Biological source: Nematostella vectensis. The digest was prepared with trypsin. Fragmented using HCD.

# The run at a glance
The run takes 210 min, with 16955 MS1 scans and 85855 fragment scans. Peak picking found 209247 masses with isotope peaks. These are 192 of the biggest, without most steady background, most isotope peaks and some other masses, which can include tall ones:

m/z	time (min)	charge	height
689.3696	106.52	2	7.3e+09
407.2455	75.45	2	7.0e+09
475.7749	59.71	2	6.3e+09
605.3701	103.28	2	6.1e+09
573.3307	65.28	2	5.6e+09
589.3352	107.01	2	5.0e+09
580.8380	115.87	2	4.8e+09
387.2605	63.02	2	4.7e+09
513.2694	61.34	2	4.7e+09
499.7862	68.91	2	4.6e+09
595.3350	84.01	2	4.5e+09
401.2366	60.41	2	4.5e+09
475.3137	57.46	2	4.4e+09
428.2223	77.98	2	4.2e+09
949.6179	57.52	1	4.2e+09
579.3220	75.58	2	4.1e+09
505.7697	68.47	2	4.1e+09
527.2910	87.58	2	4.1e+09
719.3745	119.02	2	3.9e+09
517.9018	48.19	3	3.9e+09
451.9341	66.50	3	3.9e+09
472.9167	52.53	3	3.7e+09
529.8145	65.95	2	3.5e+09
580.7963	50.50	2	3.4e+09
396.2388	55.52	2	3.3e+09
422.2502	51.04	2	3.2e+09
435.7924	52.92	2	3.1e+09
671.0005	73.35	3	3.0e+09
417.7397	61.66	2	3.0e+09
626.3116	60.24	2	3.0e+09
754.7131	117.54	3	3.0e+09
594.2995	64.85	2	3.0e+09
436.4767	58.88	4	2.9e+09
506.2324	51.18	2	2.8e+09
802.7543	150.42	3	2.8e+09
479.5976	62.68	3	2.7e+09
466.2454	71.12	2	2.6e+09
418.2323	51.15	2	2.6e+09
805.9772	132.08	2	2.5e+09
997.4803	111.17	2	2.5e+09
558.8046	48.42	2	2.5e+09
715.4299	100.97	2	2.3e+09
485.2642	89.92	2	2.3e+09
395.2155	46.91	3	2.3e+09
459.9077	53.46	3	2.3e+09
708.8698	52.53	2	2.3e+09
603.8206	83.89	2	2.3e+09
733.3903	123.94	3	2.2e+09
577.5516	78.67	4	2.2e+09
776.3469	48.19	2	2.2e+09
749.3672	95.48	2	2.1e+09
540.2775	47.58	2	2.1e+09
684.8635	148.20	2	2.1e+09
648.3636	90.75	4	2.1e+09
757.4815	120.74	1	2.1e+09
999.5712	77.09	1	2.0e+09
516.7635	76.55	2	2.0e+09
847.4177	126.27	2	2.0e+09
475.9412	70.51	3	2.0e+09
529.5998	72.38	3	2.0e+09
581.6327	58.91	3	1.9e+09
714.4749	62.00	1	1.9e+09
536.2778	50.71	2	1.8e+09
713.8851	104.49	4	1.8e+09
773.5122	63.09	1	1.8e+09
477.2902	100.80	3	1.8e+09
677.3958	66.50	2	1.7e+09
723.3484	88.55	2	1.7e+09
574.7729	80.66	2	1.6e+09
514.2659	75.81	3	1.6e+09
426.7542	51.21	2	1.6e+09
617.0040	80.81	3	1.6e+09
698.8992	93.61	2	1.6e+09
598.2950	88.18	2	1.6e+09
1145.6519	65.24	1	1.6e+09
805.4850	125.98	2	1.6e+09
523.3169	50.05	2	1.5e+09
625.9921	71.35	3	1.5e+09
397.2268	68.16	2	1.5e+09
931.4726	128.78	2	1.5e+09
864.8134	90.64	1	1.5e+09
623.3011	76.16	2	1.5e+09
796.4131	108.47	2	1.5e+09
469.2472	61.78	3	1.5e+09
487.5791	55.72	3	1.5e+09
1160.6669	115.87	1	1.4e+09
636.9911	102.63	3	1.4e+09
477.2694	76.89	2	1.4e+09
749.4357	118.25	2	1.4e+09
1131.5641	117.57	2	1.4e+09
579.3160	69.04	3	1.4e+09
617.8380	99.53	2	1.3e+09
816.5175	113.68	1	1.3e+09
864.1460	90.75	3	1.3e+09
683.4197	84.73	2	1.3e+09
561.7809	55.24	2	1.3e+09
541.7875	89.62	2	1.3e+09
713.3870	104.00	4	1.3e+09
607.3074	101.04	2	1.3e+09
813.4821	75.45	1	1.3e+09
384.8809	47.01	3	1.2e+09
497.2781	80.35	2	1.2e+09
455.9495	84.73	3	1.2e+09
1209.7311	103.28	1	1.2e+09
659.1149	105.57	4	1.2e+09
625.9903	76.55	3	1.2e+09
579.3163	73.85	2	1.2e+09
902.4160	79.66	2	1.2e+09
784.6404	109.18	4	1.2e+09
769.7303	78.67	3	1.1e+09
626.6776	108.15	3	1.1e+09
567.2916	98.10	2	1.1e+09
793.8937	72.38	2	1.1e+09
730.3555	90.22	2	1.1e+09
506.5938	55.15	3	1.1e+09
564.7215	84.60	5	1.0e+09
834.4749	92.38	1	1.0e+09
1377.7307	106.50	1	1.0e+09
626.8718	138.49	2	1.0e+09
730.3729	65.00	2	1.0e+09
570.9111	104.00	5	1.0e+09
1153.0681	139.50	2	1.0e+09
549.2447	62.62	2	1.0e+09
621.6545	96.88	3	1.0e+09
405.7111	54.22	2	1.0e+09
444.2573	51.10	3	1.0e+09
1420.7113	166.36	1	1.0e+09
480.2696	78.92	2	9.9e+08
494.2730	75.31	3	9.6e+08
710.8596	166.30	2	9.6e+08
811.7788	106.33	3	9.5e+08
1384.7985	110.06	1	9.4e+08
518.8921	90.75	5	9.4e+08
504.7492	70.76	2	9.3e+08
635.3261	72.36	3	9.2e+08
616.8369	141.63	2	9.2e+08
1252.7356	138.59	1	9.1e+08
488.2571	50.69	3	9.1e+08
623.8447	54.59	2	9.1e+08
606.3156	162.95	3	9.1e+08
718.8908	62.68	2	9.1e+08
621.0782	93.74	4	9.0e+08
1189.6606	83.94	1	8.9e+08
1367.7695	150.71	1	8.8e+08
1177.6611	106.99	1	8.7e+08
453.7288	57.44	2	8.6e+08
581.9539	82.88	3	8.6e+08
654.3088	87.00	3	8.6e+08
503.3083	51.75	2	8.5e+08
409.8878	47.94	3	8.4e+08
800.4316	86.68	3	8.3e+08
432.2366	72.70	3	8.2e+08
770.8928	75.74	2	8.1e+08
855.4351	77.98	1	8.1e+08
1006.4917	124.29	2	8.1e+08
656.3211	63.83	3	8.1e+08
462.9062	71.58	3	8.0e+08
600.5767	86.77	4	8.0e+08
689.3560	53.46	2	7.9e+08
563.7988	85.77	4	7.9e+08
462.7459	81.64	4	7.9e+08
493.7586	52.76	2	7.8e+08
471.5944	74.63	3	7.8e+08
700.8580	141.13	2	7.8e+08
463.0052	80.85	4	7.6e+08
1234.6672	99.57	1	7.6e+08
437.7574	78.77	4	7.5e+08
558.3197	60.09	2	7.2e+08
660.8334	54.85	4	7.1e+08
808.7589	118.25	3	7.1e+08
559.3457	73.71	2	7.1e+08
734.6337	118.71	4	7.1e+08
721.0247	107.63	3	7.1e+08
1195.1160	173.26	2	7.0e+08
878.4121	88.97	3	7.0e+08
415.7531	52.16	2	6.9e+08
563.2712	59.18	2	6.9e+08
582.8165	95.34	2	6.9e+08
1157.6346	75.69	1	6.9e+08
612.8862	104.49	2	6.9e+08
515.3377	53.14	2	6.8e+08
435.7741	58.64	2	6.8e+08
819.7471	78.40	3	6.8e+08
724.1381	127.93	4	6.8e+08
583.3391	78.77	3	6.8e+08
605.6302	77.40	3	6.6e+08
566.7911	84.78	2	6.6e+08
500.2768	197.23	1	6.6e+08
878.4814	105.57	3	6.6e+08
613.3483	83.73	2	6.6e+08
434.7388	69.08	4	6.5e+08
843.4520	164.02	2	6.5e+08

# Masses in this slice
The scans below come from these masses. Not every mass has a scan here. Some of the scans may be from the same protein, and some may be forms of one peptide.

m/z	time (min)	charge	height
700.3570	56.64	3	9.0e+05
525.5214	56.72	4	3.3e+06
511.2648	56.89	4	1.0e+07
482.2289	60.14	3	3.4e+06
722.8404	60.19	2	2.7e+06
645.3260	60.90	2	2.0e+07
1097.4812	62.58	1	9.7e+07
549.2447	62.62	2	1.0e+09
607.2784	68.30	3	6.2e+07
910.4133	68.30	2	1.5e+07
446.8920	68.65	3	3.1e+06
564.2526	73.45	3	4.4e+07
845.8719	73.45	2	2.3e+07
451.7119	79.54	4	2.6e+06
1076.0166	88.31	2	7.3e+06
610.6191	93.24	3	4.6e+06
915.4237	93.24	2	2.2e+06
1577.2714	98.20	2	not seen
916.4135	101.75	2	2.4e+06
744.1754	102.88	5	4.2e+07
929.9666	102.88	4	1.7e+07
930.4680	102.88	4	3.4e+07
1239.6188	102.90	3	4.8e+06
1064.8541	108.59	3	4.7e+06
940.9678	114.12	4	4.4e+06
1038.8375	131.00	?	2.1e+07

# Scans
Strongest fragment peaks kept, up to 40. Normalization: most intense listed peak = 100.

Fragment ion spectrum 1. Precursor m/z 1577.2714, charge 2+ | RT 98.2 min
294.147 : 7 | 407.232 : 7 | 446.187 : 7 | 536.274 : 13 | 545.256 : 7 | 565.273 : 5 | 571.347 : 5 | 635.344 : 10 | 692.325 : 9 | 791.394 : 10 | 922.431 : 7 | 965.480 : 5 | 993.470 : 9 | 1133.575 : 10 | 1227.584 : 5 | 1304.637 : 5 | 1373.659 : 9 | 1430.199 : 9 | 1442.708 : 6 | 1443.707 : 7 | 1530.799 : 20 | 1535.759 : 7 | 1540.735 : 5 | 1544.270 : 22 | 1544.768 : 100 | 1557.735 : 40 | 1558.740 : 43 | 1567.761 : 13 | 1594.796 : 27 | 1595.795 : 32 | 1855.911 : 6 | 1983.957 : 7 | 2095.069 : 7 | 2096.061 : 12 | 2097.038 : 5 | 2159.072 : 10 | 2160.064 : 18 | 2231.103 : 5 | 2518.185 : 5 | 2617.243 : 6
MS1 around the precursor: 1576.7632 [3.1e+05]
Assignment: TSQEVFVMAPHSKDPSIQ[Deamidated]GFC[Carbamidomethyl]GIVEIM[Oxidation]K with an M+1 precursor - highly likely
Interpreted peaks:
294.147	y2
407.232	y3
446.187	b4
536.274	y4
545.256	b5
565.273	internal PHSKD
571.347	y5-64
635.344	y5
692.325	b6
791.394	b7
922.431	b8
965.480	y8
993.470	b9
1227.584	b11
1304.637	y23^2+
1373.659	b25^2+
1430.199	b26^2+
1442.708	b13
1443.707	b13 isotope
1544.768	precursor-64^2+
1557.735	b14
1558.740	b14 isotope
1567.761	precursor-18^2+
1595.795	y14
1983.957	b18
2096.061	y19-64
2160.064	y19
2231.103	y20
2518.185	b23
2617.243	b24

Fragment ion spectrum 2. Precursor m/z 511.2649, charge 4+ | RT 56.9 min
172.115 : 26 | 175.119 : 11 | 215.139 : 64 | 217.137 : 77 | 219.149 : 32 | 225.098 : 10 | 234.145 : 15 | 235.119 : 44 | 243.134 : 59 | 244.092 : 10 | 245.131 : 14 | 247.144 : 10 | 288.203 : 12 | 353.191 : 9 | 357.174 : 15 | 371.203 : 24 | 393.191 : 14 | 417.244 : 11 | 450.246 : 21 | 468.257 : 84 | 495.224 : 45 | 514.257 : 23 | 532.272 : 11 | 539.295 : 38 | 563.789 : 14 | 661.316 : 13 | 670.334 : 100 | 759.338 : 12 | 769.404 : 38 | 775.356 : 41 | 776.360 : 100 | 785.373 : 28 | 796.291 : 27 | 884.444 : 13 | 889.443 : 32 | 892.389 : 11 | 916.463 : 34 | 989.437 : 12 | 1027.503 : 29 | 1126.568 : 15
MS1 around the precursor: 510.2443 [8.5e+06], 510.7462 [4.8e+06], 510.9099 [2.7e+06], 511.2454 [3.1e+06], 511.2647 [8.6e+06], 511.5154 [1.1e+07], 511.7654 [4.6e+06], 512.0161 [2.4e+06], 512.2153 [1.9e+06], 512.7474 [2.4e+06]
Assignment: IENPKTSQEVFVMAPHSK - almost certain
Interpreted peaks:
215.139	a2
219.149	internal VF-28
225.098	internal HS
234.145	y2
235.119	internal PH
243.134	b2
244.092	internal EN
247.144	internal VF
353.191	y3-18
357.174	b3
371.203	y3
393.191	internal APHS
450.246	y4-18
468.257	y4
514.257	b9^2+
539.295	y5
563.789	b10^2+
670.334	y6
769.404	y7
916.463	y8
1027.503	b9
1126.568	b10

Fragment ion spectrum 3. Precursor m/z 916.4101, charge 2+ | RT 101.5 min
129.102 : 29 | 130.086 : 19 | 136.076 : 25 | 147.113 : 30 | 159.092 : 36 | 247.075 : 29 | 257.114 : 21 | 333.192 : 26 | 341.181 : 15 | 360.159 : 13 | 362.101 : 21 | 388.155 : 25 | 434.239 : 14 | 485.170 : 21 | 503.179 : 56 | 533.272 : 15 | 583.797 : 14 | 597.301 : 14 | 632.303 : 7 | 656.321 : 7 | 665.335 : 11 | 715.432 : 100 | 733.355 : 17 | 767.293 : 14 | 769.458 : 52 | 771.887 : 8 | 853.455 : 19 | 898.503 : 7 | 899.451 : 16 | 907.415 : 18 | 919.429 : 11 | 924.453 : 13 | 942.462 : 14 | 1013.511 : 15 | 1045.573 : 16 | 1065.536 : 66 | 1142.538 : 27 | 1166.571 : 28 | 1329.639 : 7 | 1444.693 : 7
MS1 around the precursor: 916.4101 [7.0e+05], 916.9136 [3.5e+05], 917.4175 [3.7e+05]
Assignment: [Formyl]-IDMDYTPDKQYTWK - highly likely
Interpreted peaks:
129.102	y1-18
130.086	y1-17
136.076	immonium Y
147.113	y1
159.092	immonium W
247.075	internal DM
257.114	b2
333.192	y2
341.181	internal PDK
360.159	a3
362.101	internal DMD
388.155	b3
434.239	y3
485.170	b4-18
503.179	b4
533.272	y8^2+
583.797	y9^2+
597.301	y4
632.303	internal PDKQY
656.321	y10-18^2+
665.335	y10^2+
733.355	internal PDKQYT
767.293	b6
853.455	y6
907.415	precursor-18^2+
1065.536	y8
1166.571	y9
1329.639	y10

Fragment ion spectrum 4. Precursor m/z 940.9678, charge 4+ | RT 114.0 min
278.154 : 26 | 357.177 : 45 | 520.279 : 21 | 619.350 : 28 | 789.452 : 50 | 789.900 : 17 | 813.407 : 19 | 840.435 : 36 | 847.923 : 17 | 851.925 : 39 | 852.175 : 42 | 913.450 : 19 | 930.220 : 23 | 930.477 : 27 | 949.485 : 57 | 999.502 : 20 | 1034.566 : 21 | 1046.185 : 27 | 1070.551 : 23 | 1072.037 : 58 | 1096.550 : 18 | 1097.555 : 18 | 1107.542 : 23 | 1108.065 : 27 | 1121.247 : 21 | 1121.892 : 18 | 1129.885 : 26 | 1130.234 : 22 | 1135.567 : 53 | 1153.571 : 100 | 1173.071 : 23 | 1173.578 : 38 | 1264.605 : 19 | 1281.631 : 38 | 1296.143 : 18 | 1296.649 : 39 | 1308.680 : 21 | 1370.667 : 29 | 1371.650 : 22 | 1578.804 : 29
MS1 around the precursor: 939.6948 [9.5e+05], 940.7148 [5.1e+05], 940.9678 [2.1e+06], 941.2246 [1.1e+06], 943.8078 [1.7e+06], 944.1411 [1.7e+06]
Assignment: IENPK[Formyl]TSQEVFVM[Oxidation]APHSKDPSIQGFC[Carbamidomethyl]GIVEIMK - less likely or IENP[Oxidation]K[Formyl]TSQEVFVMAPHSKDPSIQGFC[Carbamidomethyl]GIVEIMK - less likely
Localization is not certain.
Interpreted peaks (first sequence):
278.154	y2
357.177	b3
520.279	y4
619.350	y5
789.452	y7
789.900	y14^2+
851.925	y30^4+
852.175	y30^4+ isotope
949.485	y8
1072.037	y19^2+
1096.550	y9
1097.555	y9 isotope
1107.542	y20^2+
1135.567	y30^3+
1153.571	y10
1173.578	y31^3+
1264.605	y11-17
1281.631	y11
1578.804	y14

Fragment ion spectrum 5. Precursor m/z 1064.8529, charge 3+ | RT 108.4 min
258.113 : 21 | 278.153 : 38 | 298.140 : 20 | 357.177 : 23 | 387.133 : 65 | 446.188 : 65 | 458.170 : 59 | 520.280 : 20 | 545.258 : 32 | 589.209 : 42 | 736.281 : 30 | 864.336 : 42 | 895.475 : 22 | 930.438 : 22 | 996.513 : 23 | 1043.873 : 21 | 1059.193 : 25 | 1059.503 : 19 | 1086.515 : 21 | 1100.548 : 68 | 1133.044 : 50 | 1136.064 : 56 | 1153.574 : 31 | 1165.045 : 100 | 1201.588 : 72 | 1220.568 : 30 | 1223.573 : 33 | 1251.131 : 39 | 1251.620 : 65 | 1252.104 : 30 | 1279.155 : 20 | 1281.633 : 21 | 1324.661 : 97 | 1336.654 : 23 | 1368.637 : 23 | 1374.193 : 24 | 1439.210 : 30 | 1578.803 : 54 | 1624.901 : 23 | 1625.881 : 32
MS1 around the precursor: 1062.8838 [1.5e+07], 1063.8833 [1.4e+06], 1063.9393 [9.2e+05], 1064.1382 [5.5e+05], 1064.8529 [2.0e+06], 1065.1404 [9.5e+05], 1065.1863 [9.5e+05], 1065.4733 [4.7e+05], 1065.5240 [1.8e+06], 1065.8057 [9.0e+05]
Assignment: TSQEVFVMAPH[Carbamidomethyl]SKDPSIQGFC[Carbamidomethyl]GIVEIMK - less likely or TSQEVFVMAPHSK[Carbamidomethyl]DPSIQGFC[Carbamidomethyl]GIVEIMK - less likely
Localization is not certain.
Interpreted peaks (first sequence):
278.153	y2
357.177	internal QEV
446.188	b4
520.280	y4
545.258	b5
1100.548	y19^2+
1136.064	y20^2+
1153.574	y10
1201.588	y21^2+
1251.131	y22^2+
1281.633	y11
1324.661	y23^2+
1374.193	y24^2+
1578.803	y14

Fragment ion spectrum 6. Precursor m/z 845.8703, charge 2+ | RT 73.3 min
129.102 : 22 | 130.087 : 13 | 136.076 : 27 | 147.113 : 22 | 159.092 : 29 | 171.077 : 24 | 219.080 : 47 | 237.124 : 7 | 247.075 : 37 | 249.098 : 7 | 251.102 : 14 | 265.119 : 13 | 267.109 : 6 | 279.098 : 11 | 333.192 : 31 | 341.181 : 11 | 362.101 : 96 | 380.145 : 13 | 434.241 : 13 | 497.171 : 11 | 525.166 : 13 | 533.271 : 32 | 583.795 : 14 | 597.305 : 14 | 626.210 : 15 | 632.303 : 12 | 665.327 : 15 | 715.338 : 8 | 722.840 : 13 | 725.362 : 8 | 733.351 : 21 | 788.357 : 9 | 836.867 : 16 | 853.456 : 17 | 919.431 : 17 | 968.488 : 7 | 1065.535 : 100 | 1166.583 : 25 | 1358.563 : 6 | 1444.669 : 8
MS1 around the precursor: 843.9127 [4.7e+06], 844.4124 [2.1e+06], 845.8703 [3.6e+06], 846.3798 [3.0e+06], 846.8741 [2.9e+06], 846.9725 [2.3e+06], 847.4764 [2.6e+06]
Against scan 3, the neutral mass is about 141.08 Da lighter. Recurring here: that scan's y3, y4, y6, y8, y8^2+, y9, y9^2+ and y10^2+. Moved by the same mass: that scan's b3 to 247.075 (b2 here), b4 to 362.101 (b3 here), b6 to 626.210 (b5 here).
Assignment: DMDYTPDKQYTWK - almost certain
Interpreted peaks:
129.102	y1-18
130.087	y1-17
136.076	immonium Y
147.113	y1
159.092	immonium W
219.080	a2
237.124	internal YT-28
247.075	b2
251.102	internal DY-28
265.119	internal YT
279.098	internal DY
333.192	y2
341.181	internal PDK
362.101	b3
380.145	internal DYT
434.241	y3
497.171	a4
525.166	b4
533.271	y8^2+
583.795	y9^2+
597.305	y4
626.210	b5
632.303	internal PDKQY
665.327	y10^2+
722.840	y11^2+
725.362	y5
733.351	internal PDKQYT
788.357	y12^2+
836.867	precursor-18^2+
853.456	y6
968.488	y7
1065.535	y8
1166.583	y9
1358.563	b11
1444.669	y11

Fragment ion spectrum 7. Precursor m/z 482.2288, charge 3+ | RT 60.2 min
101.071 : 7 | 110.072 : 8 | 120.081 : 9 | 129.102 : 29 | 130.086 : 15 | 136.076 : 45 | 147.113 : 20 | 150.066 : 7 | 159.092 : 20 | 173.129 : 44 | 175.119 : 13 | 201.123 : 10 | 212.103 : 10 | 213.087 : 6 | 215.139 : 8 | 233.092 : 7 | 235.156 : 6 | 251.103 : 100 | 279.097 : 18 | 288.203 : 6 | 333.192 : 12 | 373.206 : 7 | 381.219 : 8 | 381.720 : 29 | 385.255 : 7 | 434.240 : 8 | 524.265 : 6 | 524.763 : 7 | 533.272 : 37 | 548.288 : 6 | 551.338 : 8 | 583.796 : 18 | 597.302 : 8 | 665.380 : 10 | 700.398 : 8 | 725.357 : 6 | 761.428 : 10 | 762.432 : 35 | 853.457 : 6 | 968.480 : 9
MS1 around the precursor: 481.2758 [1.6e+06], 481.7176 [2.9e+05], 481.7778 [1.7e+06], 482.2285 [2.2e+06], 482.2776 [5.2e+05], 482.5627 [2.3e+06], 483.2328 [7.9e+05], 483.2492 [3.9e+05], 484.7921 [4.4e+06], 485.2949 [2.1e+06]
Against scan 6, the neutral mass is about 246.06 Da lighter. Recurring here: that scan's y2, y3, y4, y5, y6, y7, y8^2+ and y9^2+. Moved by the same mass: that scan's b4 to 279.097 (b2 here).
Assignment: DYTPDKQYTWK - almost certain
Interpreted peaks:
101.071	immonium Q
129.102	y1-18
130.086	y1-17
136.076	immonium Y
147.113	y1
159.092	immonium W
213.087	internal PD
251.103	a2
279.097	b2
333.192	y2
434.240	y3
524.265	y8-18^2+
524.763	y8-17^2+
533.272	y8^2+
583.796	y9^2+
597.302	y4
725.357	y5
853.457	y6
968.480	y7

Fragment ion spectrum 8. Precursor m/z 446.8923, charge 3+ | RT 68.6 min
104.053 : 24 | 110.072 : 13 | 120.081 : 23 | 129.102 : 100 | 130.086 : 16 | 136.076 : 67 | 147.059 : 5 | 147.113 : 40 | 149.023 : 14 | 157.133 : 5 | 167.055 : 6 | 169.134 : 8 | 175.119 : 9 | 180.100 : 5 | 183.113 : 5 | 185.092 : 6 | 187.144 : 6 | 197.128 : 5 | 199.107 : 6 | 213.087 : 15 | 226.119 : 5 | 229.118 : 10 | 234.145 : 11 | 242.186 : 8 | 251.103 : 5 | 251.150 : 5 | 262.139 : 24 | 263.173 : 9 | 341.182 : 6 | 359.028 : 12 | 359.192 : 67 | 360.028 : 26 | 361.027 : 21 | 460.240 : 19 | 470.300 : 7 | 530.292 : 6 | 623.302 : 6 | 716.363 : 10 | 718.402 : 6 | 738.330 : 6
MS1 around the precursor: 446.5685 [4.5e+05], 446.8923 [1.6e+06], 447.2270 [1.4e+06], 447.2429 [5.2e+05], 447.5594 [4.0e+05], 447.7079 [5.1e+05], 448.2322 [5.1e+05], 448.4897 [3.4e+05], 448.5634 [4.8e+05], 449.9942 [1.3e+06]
Assignment: LKIDMDYTPDK - almost certain
Interpreted peaks:
104.053	immonium M
129.102	y1-18
130.086	y1-17
136.076	immonium Y
147.113	y1
169.134	b3-18^2+
180.100	y3^2+
185.092	internal PD-28
199.107	internal TP
213.087	internal PD
229.118	internal ID
242.186	b2
262.139	y2
341.182	y3-18
359.192	y3
460.240	y4
470.300	b4
623.302	y5
716.363	b6
738.330	y6

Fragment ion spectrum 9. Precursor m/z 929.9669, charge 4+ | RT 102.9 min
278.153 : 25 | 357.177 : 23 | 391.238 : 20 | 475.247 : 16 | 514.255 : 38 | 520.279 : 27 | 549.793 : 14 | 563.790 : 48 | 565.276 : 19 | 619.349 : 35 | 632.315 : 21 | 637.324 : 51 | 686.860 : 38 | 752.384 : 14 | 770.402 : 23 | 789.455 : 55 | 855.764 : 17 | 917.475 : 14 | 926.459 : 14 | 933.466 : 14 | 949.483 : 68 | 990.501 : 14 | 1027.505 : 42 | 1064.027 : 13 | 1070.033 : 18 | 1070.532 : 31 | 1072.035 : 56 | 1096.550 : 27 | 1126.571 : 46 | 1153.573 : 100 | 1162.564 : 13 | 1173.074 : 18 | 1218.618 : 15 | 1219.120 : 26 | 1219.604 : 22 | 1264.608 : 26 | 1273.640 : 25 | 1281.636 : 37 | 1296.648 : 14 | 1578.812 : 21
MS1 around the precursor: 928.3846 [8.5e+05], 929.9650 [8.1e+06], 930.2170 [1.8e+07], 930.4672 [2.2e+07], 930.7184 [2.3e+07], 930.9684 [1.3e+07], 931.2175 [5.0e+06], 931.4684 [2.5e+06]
Compared with scan 2, this peptide measures about 1674.81 Da heavier. The peaks in common include that scan's b3, b9, b9^2+, b10 and b10^2+.
Assignment: IENPKTSQEVFVMAPHSKDPSIQGFC[Carbamidomethyl]GIVEIMK - almost certain
Interpreted peaks:
278.153	y2
357.177	b3
391.238	y3
475.247	y8^2+
514.255	b9^2+
520.279	y4
563.790	b10^2+
565.276	internal PHSKD
619.349	y5
632.315	y11-18^2+
637.324	b11^2+
686.860	b12^2+
752.384	b13^2+
770.402	b7
789.455	y7
949.483	y8
1027.505	b9
1070.033	b19^2+
1070.532	b19^2+ isotope
1072.035	y19^2+
1096.550	y9
1126.571	b10
1153.573	y10
1173.074	y21^2+
1218.618	b22^2+
1219.120	b22^2+ isotope
1264.608	y11-17
1273.640	b11
1281.636	y11
1578.812	y14

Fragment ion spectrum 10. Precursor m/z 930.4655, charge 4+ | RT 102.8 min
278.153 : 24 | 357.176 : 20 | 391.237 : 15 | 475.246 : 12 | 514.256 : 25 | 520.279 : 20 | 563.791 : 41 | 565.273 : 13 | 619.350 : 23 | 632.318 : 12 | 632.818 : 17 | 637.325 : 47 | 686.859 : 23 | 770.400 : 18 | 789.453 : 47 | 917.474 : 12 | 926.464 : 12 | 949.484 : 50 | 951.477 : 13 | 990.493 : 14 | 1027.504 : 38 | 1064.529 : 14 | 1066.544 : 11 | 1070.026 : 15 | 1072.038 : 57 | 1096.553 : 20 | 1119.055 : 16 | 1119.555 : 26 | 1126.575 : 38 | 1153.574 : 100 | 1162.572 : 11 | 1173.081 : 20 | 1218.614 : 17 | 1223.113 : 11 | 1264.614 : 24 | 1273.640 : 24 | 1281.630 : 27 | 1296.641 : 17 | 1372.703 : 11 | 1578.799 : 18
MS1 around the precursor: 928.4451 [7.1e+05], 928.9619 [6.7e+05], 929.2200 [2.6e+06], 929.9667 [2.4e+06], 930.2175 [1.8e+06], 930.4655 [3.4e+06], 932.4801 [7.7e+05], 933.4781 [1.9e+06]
Assignment: IENPKTSQEVFVMAPHSKDPSIQGFC[Carbamidomethyl]GIVEIMK with an M+2 precursor - almost certain
Interpreted peaks:
278.153	y2
357.176	b3
391.237	y3
475.246	y8^2+
514.256	b9^2+
520.279	y4
563.791	b10^2+
565.273	internal PHSKD
619.350	y5
632.318	y11-18^2+
632.818	y11-18^2+ isotope
637.325	b11^2+
686.859	b12^2+
770.400	b7
789.453	y7
949.484	y8
1027.504	b9
1070.026	b19^2+
1072.038	y19^2+
1096.553	y9
1126.575	b10
1153.574	y10
1173.081	y21^2+
1218.614	b22^2+
1264.614	y11-17
1273.640	b11
1281.630	y11
1372.703	b12
1578.799	y14

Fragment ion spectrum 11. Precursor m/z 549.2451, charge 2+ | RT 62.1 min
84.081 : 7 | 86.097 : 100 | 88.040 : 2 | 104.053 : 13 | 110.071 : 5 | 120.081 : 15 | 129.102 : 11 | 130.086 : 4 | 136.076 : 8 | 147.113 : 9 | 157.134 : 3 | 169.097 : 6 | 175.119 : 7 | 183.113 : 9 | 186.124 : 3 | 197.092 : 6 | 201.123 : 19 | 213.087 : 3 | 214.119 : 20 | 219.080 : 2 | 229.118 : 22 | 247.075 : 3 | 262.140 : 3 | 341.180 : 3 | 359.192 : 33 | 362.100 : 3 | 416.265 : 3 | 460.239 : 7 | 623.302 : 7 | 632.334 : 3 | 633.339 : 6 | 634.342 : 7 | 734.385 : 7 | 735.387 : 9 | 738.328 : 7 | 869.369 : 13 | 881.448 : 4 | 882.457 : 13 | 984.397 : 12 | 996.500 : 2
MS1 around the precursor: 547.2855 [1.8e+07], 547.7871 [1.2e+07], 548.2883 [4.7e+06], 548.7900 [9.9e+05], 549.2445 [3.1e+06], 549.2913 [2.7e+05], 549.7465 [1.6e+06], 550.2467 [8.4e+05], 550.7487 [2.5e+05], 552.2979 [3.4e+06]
Compared with scan 8, this peptide measures about 241.18 Da lighter. Shared peaks include scan 8's y1, y2, y3, y4, y5 and y6. Moved by the same mass: that scan's b4 to 229.118 (b2 here).
Assignment: IDMDYTPDK - almost certain
Interpreted peaks:
84.081	immonium K-17
86.097	immonium L/I
88.040	immonium D
104.053	immonium M
129.102	y1-18
130.086	y1-17
136.076	immonium Y
147.113	y1
201.123	a2
213.087	internal PD
219.080	internal DM-28
229.118	b2
247.075	internal DM
262.140	y2
341.180	y3-18
359.192	y3
362.100	internal DMD
460.239	y4
623.302	y5
738.328	y6
869.369	y7
984.397	y8

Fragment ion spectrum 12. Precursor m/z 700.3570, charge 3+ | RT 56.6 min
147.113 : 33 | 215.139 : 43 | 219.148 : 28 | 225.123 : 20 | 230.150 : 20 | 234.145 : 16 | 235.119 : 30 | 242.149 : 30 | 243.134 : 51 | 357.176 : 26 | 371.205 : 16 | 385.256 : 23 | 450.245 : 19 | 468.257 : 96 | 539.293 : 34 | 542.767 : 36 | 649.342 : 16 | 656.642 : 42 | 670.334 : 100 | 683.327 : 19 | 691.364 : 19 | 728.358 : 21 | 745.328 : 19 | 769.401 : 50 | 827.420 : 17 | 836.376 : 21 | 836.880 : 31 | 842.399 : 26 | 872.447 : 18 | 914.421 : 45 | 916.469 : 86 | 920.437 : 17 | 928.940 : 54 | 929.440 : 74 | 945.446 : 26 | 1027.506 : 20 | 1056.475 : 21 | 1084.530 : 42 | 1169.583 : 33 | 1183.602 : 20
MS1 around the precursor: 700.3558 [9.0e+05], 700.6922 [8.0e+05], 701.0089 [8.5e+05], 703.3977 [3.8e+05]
Against scan 2, this peptide measures about 57.02 Da heavier. Recurring here: scan 2's b3, y2, y3, y4, y5, y6, y7 and y8. Shifted by that mass, divided by the ion's charge: that scan's b9 to 1084.530, b9^2+ to 542.767, b10 to 1183.602.
Assignment: IENPK[Carbamidomethyl]TSQEVFVMAPHSK - more likely than not or IENPKTSQE[Carbamidomethyl]VFVMAPHSK - less likely
Localization is not certain.
Interpreted peaks (first sequence):
147.113	y1
215.139	a2
225.123	b2-18
234.145	y2
235.119	internal PH
243.134	b2
357.176	b3
371.205	y3
450.245	y4-18
468.257	y4
539.293	y5
542.767	b9^2+
670.334	y6
728.358	internal PK[Carbamidomethyl]TSQE
769.401	y7
827.420	b7
916.469	y8
1084.530	b9
1183.602	b10

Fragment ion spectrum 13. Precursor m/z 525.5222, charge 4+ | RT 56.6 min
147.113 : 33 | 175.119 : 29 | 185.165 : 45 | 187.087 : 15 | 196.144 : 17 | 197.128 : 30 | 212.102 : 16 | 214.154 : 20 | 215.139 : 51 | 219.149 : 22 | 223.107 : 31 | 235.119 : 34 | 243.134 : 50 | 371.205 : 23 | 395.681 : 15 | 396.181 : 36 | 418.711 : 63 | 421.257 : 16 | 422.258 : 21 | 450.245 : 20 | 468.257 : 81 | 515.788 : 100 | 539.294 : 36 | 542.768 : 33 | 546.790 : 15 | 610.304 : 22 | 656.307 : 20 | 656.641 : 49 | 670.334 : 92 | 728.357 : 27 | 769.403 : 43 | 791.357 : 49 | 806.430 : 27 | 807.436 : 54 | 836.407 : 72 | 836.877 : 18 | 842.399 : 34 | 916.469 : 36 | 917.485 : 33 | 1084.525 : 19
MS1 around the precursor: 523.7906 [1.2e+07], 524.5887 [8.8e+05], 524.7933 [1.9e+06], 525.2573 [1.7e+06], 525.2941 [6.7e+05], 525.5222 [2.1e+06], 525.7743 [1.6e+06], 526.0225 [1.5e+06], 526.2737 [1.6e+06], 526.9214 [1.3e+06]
Against scan 2, this peptide measures about 57.03 Da heavier. Shared peaks include that scan's b2, y3, y4, y5, y6, y7 and y8. Moved by the same mass, divided by the ion's charge: that scan's b9 to 1084.525, b9^2+ to 542.768.
Assignment: IENPK[Carbamidomethyl]TSQEVFVMAPHSK - about even or IENPKTSQE[Carbamidomethyl]VFVMAPHSK - less likely or [Carbamidomethyl]-IENPKTSQEVFVMAPHSK - less likely
Localization is not certain.
Interpreted peaks (first sequence):
147.113	y1
215.139	a2
243.134	b2
371.205	y3
450.245	y4-18
468.257	y4
539.294	y5
542.768	b9^2+
670.334	y6
728.357	internal PK[Carbamidomethyl]TSQE
769.403	y7
916.469	y8
1084.525	b9

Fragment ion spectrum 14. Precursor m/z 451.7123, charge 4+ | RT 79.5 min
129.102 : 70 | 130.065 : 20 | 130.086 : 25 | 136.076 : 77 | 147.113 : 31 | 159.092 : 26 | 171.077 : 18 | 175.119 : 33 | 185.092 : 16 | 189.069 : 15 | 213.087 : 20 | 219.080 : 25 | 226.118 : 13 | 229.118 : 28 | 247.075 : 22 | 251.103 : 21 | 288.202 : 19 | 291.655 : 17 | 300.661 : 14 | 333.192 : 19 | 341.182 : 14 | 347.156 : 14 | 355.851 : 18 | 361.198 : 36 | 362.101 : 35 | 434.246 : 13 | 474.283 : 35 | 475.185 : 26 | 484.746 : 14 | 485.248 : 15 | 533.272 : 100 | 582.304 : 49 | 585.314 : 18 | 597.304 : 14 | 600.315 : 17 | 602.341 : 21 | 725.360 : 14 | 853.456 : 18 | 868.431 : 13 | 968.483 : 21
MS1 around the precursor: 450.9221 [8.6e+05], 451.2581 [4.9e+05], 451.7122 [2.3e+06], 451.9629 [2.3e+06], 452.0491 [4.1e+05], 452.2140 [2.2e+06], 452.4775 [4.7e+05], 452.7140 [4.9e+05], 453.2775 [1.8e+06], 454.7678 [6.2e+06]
Compared with scan 3, this peptide measures about 27.99 Da lighter. Shared peaks include scan 3's y1, y2, y4, y6 and y8^2+. Shifted by that mass: scan 3's b4 to 475.185.
Assignment: IDMDYTPDKQYTWK - almost certain
Interpreted peaks:
129.102	y1-18
130.086	y1-17
136.076	immonium Y
147.113	y1
159.092	immonium W
185.092	internal PD-28
213.087	internal PD
219.080	internal DM-28
229.118	b2
247.075	internal DM
333.192	y2
341.182	internal PDK
355.851	y8^3+
362.101	internal DMD
475.185	b4
484.746	y7^2+
485.248	y7^2+ isotope
533.272	y8^2+
597.304	y4
725.360	y5
853.456	y6
968.483	y7

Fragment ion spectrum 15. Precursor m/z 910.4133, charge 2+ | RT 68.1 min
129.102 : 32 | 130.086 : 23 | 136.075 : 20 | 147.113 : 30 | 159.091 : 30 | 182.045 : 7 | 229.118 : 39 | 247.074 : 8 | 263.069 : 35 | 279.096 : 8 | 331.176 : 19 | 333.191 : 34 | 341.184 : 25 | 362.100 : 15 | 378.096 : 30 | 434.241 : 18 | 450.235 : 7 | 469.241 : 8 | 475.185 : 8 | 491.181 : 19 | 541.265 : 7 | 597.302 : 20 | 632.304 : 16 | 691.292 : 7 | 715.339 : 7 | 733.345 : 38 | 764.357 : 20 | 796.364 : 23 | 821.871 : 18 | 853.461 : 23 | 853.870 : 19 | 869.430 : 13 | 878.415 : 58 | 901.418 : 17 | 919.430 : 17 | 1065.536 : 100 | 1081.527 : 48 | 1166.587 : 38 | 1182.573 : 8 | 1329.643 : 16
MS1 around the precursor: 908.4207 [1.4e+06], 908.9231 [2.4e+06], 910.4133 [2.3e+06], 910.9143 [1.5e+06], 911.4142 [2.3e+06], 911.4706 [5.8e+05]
Against scan 14, the neutral mass is about 15.99 Da heavier. Shared peaks include that scan's b2, y1, y2, y4 and y6. Shifted by that mass: that scan's b4 to 491.181.
Assignment: IDM[Oxidation]DYTPDKQYTWK - almost certain
Interpreted peaks:
129.102	y1-18
130.086	y1-17
136.075	immonium Y
147.113	y1
159.091	immonium W
229.118	b2
263.069	internal DM[Oxidation]
279.096	internal DY
333.191	y2
341.184	internal PDK
378.096	internal DM[Oxidation]D
434.241	y3
469.241	internal PDKQ
491.181	b4
597.302	y4
632.304	internal PDKQY
691.292	b6-64
764.357	y12-64^2+
796.364	y12^2+
821.871	y13-64^2+
853.461	y6
853.870	y13^2+
878.415	precursor-64^2+
901.418	precursor-18^2+
1065.536	y8
1166.587	y9
1329.643	y10

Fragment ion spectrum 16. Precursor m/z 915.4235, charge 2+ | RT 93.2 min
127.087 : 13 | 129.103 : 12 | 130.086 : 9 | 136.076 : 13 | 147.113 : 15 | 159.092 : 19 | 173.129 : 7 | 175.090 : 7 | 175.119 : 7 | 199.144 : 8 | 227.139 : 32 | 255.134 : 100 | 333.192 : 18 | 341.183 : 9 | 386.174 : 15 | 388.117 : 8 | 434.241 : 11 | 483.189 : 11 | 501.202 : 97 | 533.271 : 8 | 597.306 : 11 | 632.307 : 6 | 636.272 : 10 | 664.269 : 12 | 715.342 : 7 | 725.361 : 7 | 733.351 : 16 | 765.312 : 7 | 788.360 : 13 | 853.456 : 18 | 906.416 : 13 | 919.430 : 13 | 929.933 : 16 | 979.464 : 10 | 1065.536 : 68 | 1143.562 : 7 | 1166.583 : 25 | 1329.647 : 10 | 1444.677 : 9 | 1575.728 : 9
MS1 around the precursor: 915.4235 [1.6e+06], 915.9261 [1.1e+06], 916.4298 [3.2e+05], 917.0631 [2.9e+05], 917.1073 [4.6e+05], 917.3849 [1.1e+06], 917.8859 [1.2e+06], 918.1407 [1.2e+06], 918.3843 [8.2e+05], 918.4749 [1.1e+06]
Compared with scan 14, the neutral mass is about 26.01 Da heavier. The peaks in common include scan 14's y1, y2, y4, y5, y6 and y8^2+. Moved by the same mass: that scan's b2 to 255.134, b4 to 501.202.
Assignment: [Delta:H(2)C(2)]-IDMDYTPDKQYTWK - highly likely
Interpreted peaks:
129.103	y1-18
130.086	y1-17
136.076	immonium Y
147.113	y1
159.092	immonium W
227.139	a2
255.134	b2
333.192	y2
341.183	internal PDK
386.174	b3
434.241	y3
483.189	b4-18
501.202	b4
533.271	y8^2+
597.306	y4
632.307	internal PDKQY
636.272	a5
664.269	b5
725.361	y5
733.351	internal PDKQYT
765.312	b6
788.360	y12^2+
853.456	y6
906.416	precursor-18^2+
1065.536	y8
1166.583	y9
1329.647	y10
1444.677	y11
1575.728	y12

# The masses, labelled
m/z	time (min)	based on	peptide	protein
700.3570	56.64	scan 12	IENPK[Carbamidomethyl]TSQEVFVMAPHSK (uncertain)	Vitellogenin (A7S177), if the peptide is right
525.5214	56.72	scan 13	IENPK[Carbamidomethyl]TSQEVFVMAPHSK (uncertain)	Vitellogenin (A7S177), if the peptide is right
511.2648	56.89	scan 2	IENPKTSQEVFVMAPHSK	Vitellogenin (A7S177)
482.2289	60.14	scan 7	DYTPDKQYTWK	Vitellogenin (A7S177)
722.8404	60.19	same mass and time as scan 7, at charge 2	DYTPDKQYTWK	Vitellogenin (A7S177)
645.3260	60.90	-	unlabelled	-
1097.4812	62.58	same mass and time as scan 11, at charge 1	IDMDYTPDK	Vitellogenin (A7S177)
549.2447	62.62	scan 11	IDMDYTPDK	Vitellogenin (A7S177)
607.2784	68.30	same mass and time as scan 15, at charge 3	IDM[Oxidation]DYTPDKQYTWK	Vitellogenin (A7S177)
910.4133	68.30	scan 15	IDM[Oxidation]DYTPDKQYTWK	Vitellogenin (A7S177)
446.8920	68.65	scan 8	LKIDMDYTPDK	Vitellogenin (A7S177)
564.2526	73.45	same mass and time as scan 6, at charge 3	DMDYTPDKQYTWK	Vitellogenin (A7S177)
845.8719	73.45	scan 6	DMDYTPDKQYTWK	Vitellogenin (A7S177)
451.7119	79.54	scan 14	IDMDYTPDKQYTWK	Vitellogenin (A7S177)
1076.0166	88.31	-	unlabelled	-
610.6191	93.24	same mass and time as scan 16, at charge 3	[Delta:H(2)C(2)]-IDMDYTPDKQYTWK	Vitellogenin (A7S177)
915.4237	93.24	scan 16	[Delta:H(2)C(2)]-IDMDYTPDKQYTWK	Vitellogenin (A7S177)
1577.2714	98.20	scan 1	TSQEVFVMAPHSKDPSIQ[Deamidated]GFC[Carbamidomethyl]GIVEIM[Oxidation]K with an M+1 precursor	Vitellogenin (A7S177)
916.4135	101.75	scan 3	[Formyl]-IDMDYTPDKQYTWK	Vitellogenin (A7S177)
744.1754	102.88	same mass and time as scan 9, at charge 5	IENPKTSQEVFVMAPHSKDPSIQGFC[Carbamidomethyl]GIVEIMK	Vitellogenin (A7S177)
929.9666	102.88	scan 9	IENPKTSQEVFVMAPHSKDPSIQGFC[Carbamidomethyl]GIVEIMK	Vitellogenin (A7S177)
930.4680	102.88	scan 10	IENPKTSQEVFVMAPHSKDPSIQGFC[Carbamidomethyl]GIVEIMK with an M+2 precursor	Vitellogenin (A7S177)
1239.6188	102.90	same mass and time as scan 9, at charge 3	IENPKTSQEVFVMAPHSKDPSIQGFC[Carbamidomethyl]GIVEIMK	Vitellogenin (A7S177)
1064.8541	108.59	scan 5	TSQEVFVMAPH[Carbamidomethyl]SKDPSIQGFC[Carbamidomethyl]GIVEIMK (only a guess)	Vitellogenin (A7S177), if the peptide is right
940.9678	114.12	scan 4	IENPK[Formyl]TSQEVFVM[Oxidation]APHSKDPSIQGFC[Carbamidomethyl]GIVEIMK (only a guess)	Vitellogenin (A7S177), if the peptide is right
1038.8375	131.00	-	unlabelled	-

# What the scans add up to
- Scans 1, 2, 3, 6, 7, 8, 9, 10, 11, 14, 15 and 16: 8 peptides of Vitellogenin (NEMVEDRAFT_v1g205229, A7S177). These scans cover residues 993-1041 of its 1488 residues. Scans 4, 5, 12 and 13 may belong here too.